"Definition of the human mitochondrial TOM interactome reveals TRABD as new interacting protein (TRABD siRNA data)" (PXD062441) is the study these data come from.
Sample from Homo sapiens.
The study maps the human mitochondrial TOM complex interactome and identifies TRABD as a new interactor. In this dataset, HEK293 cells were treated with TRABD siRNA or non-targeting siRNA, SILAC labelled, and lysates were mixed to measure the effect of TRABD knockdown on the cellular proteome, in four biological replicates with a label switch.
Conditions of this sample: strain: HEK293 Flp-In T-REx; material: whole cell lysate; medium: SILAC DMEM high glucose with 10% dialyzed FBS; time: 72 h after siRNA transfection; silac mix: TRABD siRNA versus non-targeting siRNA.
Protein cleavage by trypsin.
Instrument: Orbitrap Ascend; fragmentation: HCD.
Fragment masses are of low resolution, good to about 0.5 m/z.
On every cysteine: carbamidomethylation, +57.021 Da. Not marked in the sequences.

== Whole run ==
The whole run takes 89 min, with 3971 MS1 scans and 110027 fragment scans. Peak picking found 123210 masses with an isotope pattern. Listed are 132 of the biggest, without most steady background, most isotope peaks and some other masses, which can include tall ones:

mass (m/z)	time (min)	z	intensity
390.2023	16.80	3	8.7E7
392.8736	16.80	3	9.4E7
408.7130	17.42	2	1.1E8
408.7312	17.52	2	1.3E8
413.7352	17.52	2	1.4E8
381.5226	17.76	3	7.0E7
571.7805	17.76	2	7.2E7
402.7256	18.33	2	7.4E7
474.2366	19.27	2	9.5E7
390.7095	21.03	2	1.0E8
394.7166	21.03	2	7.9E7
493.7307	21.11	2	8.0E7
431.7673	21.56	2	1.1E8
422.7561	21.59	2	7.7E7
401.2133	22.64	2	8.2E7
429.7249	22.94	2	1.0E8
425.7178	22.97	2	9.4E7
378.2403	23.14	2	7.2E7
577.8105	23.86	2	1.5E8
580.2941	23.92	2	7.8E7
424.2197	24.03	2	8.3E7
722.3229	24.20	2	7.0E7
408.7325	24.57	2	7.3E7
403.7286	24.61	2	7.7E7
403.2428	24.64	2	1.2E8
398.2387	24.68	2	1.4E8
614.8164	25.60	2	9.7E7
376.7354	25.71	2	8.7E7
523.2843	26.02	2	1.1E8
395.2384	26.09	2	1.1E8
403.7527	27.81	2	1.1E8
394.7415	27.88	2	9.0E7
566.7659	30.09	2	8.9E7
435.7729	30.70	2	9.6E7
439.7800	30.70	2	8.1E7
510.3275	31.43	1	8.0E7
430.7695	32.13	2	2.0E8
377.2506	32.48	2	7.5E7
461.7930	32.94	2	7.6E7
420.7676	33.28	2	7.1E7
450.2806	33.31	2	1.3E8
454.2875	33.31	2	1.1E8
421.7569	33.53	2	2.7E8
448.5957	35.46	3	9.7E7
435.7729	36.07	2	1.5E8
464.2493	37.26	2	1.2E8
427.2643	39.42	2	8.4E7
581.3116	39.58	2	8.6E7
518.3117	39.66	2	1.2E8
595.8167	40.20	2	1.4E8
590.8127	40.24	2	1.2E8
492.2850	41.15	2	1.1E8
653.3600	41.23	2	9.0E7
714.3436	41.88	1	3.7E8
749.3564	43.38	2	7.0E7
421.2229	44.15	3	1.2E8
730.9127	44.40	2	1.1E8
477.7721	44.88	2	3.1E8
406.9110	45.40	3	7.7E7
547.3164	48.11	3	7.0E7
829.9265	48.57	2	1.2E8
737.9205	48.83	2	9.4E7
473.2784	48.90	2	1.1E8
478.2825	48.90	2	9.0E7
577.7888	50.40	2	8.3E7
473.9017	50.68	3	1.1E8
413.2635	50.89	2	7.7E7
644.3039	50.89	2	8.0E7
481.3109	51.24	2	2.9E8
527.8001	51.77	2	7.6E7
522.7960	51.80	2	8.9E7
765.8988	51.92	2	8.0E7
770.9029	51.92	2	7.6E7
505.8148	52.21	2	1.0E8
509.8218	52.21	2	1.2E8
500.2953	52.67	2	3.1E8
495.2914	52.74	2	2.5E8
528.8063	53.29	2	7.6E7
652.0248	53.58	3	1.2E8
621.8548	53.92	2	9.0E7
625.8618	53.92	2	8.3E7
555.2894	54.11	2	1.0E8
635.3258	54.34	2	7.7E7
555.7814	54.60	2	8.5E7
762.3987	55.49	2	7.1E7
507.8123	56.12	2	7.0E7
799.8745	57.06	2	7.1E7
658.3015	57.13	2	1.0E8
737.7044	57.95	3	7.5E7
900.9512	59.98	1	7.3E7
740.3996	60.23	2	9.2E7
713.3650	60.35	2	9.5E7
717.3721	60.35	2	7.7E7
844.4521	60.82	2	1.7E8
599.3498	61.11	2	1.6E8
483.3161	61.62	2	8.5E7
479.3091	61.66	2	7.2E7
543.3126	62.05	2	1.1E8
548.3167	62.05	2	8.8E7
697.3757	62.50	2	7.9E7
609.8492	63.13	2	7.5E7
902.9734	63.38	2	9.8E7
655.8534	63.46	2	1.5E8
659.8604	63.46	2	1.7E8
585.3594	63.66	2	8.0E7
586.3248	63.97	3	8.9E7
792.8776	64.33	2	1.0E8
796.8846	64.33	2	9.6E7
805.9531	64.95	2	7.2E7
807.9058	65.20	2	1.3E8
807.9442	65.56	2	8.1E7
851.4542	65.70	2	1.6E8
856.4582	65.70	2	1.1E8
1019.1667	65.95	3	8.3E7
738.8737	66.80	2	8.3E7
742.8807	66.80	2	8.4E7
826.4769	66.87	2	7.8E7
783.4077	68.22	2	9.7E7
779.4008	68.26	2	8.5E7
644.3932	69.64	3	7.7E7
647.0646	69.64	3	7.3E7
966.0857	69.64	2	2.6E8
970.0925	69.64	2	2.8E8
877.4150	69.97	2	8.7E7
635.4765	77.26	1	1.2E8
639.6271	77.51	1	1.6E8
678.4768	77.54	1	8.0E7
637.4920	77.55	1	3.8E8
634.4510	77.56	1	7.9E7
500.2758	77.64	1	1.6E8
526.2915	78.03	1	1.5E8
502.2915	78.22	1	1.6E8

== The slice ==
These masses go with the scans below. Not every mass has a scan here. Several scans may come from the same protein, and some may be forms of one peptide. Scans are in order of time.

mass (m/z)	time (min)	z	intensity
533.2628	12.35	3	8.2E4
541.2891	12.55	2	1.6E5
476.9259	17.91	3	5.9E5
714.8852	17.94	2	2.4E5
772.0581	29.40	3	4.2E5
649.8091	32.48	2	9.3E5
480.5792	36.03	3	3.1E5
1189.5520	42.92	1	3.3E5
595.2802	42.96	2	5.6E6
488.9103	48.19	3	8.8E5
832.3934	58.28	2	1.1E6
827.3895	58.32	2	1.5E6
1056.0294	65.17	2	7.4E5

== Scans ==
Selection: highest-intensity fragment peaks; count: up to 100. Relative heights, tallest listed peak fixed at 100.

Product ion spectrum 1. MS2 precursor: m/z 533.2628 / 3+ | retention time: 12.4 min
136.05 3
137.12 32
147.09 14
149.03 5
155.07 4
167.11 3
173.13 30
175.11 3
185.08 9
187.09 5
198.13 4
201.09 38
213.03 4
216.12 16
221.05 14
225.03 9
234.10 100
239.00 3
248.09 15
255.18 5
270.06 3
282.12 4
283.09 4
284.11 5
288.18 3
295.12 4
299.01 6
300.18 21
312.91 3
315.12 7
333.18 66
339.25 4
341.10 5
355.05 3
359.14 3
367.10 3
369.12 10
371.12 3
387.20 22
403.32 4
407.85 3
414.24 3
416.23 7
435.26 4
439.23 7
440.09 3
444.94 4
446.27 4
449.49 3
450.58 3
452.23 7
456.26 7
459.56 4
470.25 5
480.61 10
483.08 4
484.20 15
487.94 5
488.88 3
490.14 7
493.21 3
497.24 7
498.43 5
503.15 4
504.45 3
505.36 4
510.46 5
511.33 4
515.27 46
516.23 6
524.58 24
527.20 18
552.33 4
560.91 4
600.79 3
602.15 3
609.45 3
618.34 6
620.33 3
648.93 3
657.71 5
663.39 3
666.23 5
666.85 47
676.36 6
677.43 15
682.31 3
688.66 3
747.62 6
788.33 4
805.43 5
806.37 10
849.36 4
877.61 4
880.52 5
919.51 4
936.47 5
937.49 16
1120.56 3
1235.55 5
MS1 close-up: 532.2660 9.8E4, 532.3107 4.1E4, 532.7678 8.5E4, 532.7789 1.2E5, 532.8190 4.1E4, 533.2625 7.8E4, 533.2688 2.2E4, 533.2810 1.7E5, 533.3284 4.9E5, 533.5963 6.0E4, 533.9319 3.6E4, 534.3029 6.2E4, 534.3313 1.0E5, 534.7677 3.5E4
Annotation: y(1)-H2O (137.12) | y(1) (155.07) | b(2)-H2O (248.09) | y(2) (284.11) | b(9)-H2O++ (480.61) | y(4) (484.20) | p-H2O+++ (527.20) | y(10)++ (560.91) | y(11)++ (618.34) | y(5) (620.33) | y(12)++ (666.85) | y(6) (677.43) | y(7) (806.37) | y(10) (1120.56) | y(11) (1235.55)
Top hit: EK[Label:13C(6)15N(2)]PDQDAEGK[Label:13C(6)15N(2)]AEEK[Label:13C(6)15N(2)] [0.99]
Protein: Brain acid soluble protein 1 (BASP1, P80723)

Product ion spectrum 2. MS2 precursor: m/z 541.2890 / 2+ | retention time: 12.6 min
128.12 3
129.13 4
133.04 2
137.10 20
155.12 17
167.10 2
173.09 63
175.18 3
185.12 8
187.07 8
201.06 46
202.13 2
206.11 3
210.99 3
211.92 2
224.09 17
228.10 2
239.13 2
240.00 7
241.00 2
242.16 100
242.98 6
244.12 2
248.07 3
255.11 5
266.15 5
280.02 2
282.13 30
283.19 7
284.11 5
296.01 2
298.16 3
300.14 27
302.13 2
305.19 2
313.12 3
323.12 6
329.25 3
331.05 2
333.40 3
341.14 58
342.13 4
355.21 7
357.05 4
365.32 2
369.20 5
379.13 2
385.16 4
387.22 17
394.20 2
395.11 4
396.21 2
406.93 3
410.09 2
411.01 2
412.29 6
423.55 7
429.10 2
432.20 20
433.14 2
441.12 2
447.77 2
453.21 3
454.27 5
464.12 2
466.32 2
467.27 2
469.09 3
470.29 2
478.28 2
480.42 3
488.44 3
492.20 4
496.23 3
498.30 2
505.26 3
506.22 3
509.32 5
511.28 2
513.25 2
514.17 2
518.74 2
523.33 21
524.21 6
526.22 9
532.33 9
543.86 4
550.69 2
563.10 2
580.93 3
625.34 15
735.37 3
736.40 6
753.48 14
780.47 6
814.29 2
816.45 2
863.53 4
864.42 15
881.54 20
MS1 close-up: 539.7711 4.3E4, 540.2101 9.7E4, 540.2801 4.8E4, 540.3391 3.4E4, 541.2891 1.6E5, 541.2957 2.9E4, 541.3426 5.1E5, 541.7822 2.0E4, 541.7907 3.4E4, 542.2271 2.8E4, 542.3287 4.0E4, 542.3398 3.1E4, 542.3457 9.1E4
Annotation: y(1)-H2O (137.10) | y(1) (155.12) | a(2) (173.09) | b(2) (201.06) | y(2)-H2O (266.15) | b(3) (329.25) | y(3)-H2O (394.20) | y(3) (412.29) | y(7)-H2O++ (432.20) | y(4) (526.22) | p-H2O++ (532.33) | y(5) (625.34) | y(6)-H2O (735.37) | y(6)-NH3 (736.40) | y(6) (753.48) | b(7)-H2O (780.47) | y(7)-H2O (863.53) | y(7)-NH3 (864.42) | y(7) (881.54)
Top hit: TVQQVNQEK[Label:13C(6)15N(2)] [0.99]
Protein: DNA repair protein RAD50 (RAD50, Q92878)

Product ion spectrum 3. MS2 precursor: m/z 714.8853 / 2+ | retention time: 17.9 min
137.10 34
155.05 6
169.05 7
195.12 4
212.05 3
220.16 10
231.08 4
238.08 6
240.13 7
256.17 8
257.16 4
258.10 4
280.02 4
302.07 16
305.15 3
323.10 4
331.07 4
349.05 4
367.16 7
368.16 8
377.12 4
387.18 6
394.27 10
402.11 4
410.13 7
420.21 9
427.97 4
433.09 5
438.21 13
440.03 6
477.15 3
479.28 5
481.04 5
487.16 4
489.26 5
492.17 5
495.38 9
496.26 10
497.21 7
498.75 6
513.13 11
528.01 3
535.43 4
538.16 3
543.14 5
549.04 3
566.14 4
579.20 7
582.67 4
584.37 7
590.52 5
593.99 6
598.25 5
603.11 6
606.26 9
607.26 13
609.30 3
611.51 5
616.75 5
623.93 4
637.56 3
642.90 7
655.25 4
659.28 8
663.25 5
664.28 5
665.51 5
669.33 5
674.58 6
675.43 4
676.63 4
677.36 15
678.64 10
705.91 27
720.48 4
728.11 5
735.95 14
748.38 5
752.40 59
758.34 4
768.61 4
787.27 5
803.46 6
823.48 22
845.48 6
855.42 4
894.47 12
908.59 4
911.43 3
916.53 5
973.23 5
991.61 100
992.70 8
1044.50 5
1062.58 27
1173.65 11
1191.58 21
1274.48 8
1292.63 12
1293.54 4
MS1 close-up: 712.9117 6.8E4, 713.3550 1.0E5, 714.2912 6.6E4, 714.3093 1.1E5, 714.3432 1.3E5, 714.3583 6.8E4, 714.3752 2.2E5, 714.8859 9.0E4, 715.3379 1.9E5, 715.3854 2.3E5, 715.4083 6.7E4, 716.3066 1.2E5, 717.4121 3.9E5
Annotation: y(1)-H2O (137.10) | y(1) (155.05) | b(2)-H2O (220.16) | y(2) (256.17) | b(4)-H2O (420.21) | b(4) (438.21) | y(4)-NH3 or y(10)++ (496.26) | y(4) (513.13) | b(5) (535.43) | y(5) (584.37) | b(6) (606.26) | y(6) (655.25) | b(7)-H2O (659.28) | b(7) (677.36) | p-H2O++ (705.91) | y(7) (752.40) | y(8) (823.48) | b(9) (845.48) | y(9) (894.47) | b(10) (916.53) | y(10) (991.61) | y(10) isotope (992.70) | y(11) (1062.58) | b(12) (1173.65) | y(12) (1191.58) | y(13) (1292.63) | y(13) isotope (1293.54)
Top hit: K[Label:13C(6)15N(2)]TEAPAAPAAQETK[Label:13C(6)15N(2)] [0.99]
Protein: Brain acid soluble protein 1 (BASP1, P80723)

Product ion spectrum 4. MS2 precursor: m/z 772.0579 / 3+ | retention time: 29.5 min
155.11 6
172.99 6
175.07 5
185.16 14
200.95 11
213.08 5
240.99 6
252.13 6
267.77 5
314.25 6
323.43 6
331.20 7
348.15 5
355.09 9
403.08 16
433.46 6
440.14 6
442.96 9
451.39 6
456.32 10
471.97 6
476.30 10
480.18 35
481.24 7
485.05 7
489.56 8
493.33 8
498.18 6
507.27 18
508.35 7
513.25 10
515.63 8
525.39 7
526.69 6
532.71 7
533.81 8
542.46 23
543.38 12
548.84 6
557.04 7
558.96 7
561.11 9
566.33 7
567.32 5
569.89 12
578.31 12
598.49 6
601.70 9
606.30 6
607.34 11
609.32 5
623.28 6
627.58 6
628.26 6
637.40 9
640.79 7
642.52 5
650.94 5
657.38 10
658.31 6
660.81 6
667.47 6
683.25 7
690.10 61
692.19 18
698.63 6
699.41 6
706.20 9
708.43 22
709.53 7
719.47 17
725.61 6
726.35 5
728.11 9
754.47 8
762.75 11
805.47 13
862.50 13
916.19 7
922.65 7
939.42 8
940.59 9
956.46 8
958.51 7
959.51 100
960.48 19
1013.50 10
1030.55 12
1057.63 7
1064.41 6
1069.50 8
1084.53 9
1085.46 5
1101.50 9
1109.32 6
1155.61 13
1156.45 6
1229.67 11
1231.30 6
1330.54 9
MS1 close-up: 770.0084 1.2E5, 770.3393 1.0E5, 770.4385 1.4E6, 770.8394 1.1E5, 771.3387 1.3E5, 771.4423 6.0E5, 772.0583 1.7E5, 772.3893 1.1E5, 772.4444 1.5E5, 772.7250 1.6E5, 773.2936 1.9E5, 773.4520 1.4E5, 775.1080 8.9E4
Annotation: y(1) (155.11) | y(2) (252.13) | y(11)++ (480.18) | b(5)-H2O (513.25) | y(13)-H2O++ (542.46) | y(6) (566.33) | b(11)++ (607.34) | y(7) (637.40) | b(7) (699.41) | y(8) (708.43) | y(8) isotope (709.53) | y(9) (805.47) | y(10) (862.50) | b(9) (956.46) | y(11) (959.51) | y(12) (1030.55) | y(13) (1101.50) | y(14) (1229.67)
Top hit: AEPPK[Label:13C(6)15N(2)]APEQEQAAPGPAAGGEAPK[Label:13C(6)15N(2)] [0.99]
Protein: Brain acid soluble protein 1 (BASP1, P80723)

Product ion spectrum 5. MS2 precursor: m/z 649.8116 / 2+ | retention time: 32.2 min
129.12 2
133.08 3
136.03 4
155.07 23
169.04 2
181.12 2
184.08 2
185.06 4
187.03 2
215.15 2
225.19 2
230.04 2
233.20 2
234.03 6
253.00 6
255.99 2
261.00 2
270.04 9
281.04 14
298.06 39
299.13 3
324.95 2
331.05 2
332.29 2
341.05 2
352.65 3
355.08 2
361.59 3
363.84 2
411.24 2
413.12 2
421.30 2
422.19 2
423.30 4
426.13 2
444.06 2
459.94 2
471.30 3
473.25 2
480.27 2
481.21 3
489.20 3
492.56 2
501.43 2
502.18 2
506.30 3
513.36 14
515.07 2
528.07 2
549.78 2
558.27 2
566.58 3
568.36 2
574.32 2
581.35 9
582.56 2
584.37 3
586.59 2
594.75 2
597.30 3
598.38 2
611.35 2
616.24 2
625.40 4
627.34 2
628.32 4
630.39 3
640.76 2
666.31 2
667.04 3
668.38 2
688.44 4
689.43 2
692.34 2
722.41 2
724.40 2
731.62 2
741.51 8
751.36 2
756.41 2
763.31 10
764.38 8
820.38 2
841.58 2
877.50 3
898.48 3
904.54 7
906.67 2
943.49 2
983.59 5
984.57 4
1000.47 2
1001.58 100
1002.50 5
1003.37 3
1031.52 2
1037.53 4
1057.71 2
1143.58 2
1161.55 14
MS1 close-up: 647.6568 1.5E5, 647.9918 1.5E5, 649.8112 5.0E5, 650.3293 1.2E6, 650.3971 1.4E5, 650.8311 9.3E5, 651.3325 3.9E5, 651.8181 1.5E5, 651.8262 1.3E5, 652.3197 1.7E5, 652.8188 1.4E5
Annotation: imm Y (136.03) | y(1) (185.06) | a(2) (270.04) | b(2)-NH3 or y(2)-H2O (281.04) | b(2) (298.06) | y(4) (513.36) | y(9)++ (581.35) | y(5) (628.32) | y(6) (741.51) | y(7) (904.54) | y(8)-H2O (983.59) | b(8) (1000.47) | y(8) (1001.58) | y(8) isotope (1002.50) | y(9)-H2O (1143.58) | y(9) (1161.55)
Top hit: HCPYLDTINR[Label:13C(6)15N(4)] [0.99]
Protein: Ubiquitin carboxyl-terminal hydrolase 39 (USP39, Q53GS9)

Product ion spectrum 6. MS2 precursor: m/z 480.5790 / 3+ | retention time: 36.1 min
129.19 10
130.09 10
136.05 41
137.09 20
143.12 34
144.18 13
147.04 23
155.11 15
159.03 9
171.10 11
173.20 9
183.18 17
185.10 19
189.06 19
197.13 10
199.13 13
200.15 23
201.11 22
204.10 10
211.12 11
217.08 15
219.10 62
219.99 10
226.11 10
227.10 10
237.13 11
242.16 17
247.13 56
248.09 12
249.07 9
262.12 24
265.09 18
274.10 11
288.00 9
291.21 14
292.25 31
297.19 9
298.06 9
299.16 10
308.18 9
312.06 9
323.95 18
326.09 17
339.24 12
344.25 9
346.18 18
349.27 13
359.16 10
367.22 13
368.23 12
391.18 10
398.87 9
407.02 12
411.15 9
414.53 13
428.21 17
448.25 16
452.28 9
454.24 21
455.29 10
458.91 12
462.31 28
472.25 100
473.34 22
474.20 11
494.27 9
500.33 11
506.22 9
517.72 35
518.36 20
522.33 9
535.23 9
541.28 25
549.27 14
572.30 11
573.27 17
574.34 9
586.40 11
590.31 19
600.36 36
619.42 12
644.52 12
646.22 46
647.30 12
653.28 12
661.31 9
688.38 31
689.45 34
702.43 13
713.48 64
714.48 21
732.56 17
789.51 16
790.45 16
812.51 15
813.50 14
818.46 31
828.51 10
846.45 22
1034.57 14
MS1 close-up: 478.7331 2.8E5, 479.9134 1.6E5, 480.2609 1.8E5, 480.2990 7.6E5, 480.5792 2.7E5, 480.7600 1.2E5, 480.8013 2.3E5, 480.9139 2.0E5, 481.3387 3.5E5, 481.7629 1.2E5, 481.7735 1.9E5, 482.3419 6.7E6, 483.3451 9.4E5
Annotation: imm Y (136.05) | y(1) (155.11) | a(2) (265.09) | y(2) (292.25) | y(3) (391.18) | y(4) (462.31) | y(9)++ (517.72) | y(5) (590.31) | y(6) (689.45) | y(7) (818.46) | y(9) (1034.57)
Top hit: EYLSEEVQAVHK[Label:13C(6)15N(2)] [0.90]
Protein: Ubiquitin carboxyl-terminal hydrolase 39 (USP39, Q53GS9)

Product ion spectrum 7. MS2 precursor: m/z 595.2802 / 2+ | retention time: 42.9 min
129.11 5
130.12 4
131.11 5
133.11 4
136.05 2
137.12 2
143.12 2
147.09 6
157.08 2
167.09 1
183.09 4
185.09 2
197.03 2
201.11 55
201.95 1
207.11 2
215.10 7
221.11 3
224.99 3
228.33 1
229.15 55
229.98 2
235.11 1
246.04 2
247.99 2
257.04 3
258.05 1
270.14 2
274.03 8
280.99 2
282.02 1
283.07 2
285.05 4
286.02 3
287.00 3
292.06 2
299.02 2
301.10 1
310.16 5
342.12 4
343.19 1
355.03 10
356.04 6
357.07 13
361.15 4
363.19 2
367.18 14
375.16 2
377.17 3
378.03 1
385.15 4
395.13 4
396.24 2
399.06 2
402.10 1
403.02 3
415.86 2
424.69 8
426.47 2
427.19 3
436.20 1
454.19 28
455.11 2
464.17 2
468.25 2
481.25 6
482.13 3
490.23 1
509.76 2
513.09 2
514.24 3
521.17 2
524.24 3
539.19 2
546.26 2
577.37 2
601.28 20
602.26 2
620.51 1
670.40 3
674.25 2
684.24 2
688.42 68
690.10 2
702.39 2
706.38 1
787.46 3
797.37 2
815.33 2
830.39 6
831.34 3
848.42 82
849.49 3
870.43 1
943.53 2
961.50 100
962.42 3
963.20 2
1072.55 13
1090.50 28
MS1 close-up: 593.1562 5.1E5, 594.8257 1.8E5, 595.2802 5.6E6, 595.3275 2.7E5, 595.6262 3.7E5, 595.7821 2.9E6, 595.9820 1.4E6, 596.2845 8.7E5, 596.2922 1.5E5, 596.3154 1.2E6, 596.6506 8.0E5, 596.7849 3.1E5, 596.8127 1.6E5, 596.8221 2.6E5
Annotation: y(1)-H2O (129.11) | imm Y (136.05) | y(1) (147.09) | a(2) (201.11) | b(2) (229.15) | y(2) (310.16) | b(3) (342.12) | y(3) (367.18) | y(7)++ (424.69) | y(4) (454.19) | y(4) isotope (455.11) | y(8)++ (481.25) | y(5) (601.28) | y(5) isotope (602.26) | y(6)-H2O (670.40) | y(6) (688.42) | y(7)-H2O (830.39) | y(7) (848.42) | y(7) isotope (849.49) | y(8) (961.50) | y(8) isotope (962.42) | y(9)-H2O (1072.55) | y(9) (1090.50)
Top hit: VELCSFSGYK [0.99]
Protein: Large ribosomal subunit protein eL24 (RPL24, P83731)

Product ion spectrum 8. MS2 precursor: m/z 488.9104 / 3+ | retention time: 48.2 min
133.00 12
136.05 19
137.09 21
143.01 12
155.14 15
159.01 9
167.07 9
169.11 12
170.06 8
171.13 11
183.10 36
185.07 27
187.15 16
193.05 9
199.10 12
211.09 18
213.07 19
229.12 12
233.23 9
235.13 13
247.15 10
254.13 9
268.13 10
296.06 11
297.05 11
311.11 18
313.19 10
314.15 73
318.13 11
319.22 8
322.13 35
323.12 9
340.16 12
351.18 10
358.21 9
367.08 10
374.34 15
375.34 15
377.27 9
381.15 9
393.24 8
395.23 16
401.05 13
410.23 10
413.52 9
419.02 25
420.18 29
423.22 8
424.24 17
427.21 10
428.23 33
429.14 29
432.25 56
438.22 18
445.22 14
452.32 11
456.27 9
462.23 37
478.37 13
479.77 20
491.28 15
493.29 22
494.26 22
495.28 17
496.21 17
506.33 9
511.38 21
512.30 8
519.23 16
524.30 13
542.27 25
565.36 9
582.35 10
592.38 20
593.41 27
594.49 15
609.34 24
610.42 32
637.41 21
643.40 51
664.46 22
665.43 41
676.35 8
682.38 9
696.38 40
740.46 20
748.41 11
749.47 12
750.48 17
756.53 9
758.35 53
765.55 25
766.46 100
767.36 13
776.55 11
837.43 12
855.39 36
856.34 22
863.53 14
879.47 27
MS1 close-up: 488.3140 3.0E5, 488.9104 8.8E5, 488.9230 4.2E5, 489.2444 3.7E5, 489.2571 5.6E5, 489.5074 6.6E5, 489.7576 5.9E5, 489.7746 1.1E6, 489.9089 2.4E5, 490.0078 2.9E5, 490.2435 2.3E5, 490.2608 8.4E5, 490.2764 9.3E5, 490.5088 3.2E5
Annotation: imm Y (136.05) | y(1)-H2O (137.09) | y(1) (155.14) | b(2) (268.13) | y(2) (318.13) | y(3)-NH3 (358.21) | y(4)-NH3 or y(11)+++ (445.22) | y(4) (462.23) | b(4) (496.21) | y(5) or b(5) (609.34) | y(6) (696.38)
Top hit: MK[Label:13C(6)15N(2)]VELCSFSGYK[Label:13C(6)15N(2)] [0.99]
Protein: Large ribosomal subunit protein eL24 (RPL24, P83731)

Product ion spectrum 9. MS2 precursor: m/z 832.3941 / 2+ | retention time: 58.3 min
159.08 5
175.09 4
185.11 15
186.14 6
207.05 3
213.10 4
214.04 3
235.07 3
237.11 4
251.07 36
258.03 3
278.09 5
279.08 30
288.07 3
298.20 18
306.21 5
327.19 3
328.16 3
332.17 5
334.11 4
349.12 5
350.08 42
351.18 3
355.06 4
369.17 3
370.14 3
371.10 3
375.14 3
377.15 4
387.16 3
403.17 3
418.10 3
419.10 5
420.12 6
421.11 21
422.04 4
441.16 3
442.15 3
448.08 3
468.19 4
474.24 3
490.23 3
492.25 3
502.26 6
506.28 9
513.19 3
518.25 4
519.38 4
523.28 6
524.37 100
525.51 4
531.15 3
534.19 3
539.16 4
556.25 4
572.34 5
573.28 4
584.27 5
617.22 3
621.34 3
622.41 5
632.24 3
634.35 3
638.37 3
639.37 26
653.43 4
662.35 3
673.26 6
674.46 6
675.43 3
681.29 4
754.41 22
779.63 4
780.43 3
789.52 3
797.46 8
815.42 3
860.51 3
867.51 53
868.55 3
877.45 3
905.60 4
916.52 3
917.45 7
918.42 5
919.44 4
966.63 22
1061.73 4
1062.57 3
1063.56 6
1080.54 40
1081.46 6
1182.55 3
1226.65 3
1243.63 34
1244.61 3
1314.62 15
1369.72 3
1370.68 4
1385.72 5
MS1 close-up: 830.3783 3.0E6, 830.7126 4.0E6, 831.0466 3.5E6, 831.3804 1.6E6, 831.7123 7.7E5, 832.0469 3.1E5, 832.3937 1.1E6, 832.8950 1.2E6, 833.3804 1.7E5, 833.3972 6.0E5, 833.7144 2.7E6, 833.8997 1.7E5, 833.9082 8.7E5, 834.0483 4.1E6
Annotation: y(1) (185.11) | a(2) (251.07) | b(2) (279.08) | y(2) (298.20) | b(3)-H2O (332.17) | b(3) (350.08) | b(3) isotope (351.18) | b(4)-H2O (403.17) | b(4) (421.11) | b(4) isotope (422.04) | y(4)-H2O (506.28) | y(4) (524.37) | y(4) isotope (525.51) | a(5) (556.25) | b(5) (584.27) | y(5)-H2O (621.34) | y(5) (639.37) | b(6)-NH3 (681.29) | y(6) (754.41) | b(7) (797.46) | y(7) (867.51) | y(7) isotope (868.55) | y(8) (966.63) | y(9)-NH3 (1063.56) | y(9) (1080.54) | y(9) isotope (1081.46) | y(10)-NH3 (1226.65) | y(10) (1243.63) | y(10) isotope (1244.61) | y(11) (1314.62) | y(12) (1385.72)
Top hit: DYAAYNVLDDPELR[Label:13C(6)15N(4)] [0.99]
Protein: Glutaredoxin-related protein 5, mitochondrial (GLRX5, Q86SX6)

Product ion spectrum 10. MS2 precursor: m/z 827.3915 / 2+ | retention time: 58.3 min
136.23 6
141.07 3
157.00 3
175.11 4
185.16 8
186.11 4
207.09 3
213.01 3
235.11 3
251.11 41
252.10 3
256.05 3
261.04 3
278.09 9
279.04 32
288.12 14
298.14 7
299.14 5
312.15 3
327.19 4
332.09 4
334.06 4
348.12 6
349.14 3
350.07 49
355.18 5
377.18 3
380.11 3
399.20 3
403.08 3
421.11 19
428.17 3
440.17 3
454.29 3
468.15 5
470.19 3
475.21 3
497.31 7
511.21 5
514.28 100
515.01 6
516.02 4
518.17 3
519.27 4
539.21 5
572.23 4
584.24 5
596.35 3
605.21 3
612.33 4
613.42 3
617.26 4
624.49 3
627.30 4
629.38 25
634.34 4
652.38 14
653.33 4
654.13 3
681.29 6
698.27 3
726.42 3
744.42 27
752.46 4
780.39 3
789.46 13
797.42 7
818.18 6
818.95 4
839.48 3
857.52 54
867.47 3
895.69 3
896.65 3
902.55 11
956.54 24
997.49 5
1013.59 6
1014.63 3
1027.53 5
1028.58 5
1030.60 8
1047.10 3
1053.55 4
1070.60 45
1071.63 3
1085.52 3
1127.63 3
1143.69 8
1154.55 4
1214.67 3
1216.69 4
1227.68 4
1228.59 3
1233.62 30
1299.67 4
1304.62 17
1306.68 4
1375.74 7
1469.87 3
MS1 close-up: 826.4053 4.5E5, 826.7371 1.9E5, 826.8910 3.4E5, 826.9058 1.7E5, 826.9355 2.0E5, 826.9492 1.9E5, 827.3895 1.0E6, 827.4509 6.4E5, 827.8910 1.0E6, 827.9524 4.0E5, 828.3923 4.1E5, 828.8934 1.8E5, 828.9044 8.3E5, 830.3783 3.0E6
Against scan 9, this peptide measures about 10.01 Da lighter. Shared peaks include that scan's b(2), b(3), b(4), b(5) and b(7). Shifted by that mass: scan 9's y(1) to 175.11, y(2) to 288.12, y(4) to 514.28, y(5) to 629.38, y(6) to 744.42.
Annotation: imm Y (136.23) | y(1) (175.11) | a(2) (251.11) | b(2)-H2O (261.04) | b(2) (279.04) | y(2) (288.12) | b(3)-H2O (332.09) | b(3) (350.07) | b(4)-H2O (403.08) | b(4) (421.11) | y(4)-NH3 (497.31) | y(4) (514.28) | b(5) (584.24) | y(5)-NH3 (612.33) | y(5) (629.38) | b(6)-NH3 (681.29) | b(6) (698.27) | y(6)-H2O (726.42) | y(6) (744.42) | b(7)-NH3 (780.39) | b(7) (797.42) | y(7)-H2O (839.48) | y(7) (857.52) | y(8) (956.54) | a(9) (997.49) | y(9)-NH3 (1053.55) | y(9) (1070.60) | y(9) isotope (1071.63) | y(10)-NH3 (1216.69) | y(10) (1233.62) | y(11) (1304.62) | y(12) (1375.74)
Top hit: DYAAYNVLDDPELR [0.99]
Protein: Glutaredoxin-related protein 5, mitochondrial (GLRX5, Q86SX6)

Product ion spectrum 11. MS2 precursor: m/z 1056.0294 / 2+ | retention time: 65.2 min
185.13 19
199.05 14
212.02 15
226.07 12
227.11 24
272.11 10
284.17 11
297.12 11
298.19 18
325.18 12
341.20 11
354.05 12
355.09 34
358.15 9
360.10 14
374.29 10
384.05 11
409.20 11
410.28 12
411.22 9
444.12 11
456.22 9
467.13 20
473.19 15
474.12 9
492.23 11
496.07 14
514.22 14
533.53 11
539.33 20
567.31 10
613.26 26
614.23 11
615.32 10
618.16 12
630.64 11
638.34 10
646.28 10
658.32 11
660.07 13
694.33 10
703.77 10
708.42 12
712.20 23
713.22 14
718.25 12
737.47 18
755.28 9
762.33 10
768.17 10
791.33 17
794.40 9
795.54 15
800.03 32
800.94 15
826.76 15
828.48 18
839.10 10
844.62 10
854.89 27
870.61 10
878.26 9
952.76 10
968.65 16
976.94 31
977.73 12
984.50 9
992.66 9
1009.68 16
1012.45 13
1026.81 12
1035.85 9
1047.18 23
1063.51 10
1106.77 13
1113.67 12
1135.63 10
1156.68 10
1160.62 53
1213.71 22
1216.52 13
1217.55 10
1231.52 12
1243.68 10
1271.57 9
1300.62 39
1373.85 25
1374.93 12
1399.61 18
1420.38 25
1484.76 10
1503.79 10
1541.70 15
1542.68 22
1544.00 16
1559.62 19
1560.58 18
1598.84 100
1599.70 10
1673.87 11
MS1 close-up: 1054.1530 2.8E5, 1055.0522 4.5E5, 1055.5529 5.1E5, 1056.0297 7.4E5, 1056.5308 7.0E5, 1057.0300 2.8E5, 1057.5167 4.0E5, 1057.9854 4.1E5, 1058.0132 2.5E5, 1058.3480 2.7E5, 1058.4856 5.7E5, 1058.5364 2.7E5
Annotation: y(1) (185.13) | y(2) (298.19) | y(4) (539.33) | y(5) (638.34) | y(6) (737.47) | y(14)++ (800.03) | y(17)++ (976.94) | y(9) (1009.68) | p-H2O++ (1047.18) | y(10) (1156.68) | y(11) (1213.71) | y(12) (1373.85) | y(12) isotope (1374.93) | y(13)-NH3 (1484.76) | y(14) (1598.84) | y(14) isotope (1599.70)
Top hit: GTPEQPQCGFSNAVVQILR[Label:13C(6)15N(4)] [0.99]
Protein: Glutaredoxin-related protein 5, mitochondrial (GLRX5, Q86SX6)

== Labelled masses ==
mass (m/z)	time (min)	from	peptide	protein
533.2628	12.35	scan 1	EK[Label:13C(6)15N(2)]PDQDAEGK[Label:13C(6)15N(2)]AEEK[Label:13C(6)15N(2)]	BASP1
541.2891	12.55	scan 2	TVQQVNQEK[Label:13C(6)15N(2)]	RAD50
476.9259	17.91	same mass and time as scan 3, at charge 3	K[Label:13C(6)15N(2)]TEAPAAPAAQETK[Label:13C(6)15N(2)]	BASP1
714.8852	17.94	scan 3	K[Label:13C(6)15N(2)]TEAPAAPAAQETK[Label:13C(6)15N(2)]	BASP1
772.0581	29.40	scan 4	AEPPK[Label:13C(6)15N(2)]APEQEQAAPGPAAGGEAPK[Label:13C(6)15N(2)]	BASP1
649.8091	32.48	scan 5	HCPYLDTINR[Label:13C(6)15N(4)]	USP39
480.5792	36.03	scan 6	EYLSEEVQAVHK[Label:13C(6)15N(2)]	USP39
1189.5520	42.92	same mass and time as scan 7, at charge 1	VELCSFSGYK	RPL24
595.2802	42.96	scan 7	VELCSFSGYK	RPL24
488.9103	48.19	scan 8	MK[Label:13C(6)15N(2)]VELCSFSGYK[Label:13C(6)15N(2)]	RPL24
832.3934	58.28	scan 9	DYAAYNVLDDPELR[Label:13C(6)15N(4)]	GLRX5
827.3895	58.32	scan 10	DYAAYNVLDDPELR	GLRX5
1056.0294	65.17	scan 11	GTPEQPQCGFSNAVVQILR[Label:13C(6)15N(4)]	GLRX5

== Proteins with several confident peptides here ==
- Scans 1, 3 and 4: 3 peptides of Brain acid soluble protein 1 (BASP1, P80723). These scans cover residues 56-69, 98-121 and 150-163 of its 227 residues.
- Scans 5 and 6: 2 peptides of Ubiquitin carboxyl-terminal hydrolase 39 (USP39, Q53GS9). These scans cover residues 104-113 and 482-493 of its 565 residues.
- Scans 7 and 8: 2 peptides of Large ribosomal subunit protein eL24 (RPL24, P83731). These scans cover residues 1-12 of its 157 residues.
- Scans 9, 10 and 11: 2 peptides of Glutaredoxin-related protein 5, mitochondrial (GLRX5, Q86SX6). These scans cover residues 60-78 and 84-97 of its 157 residues.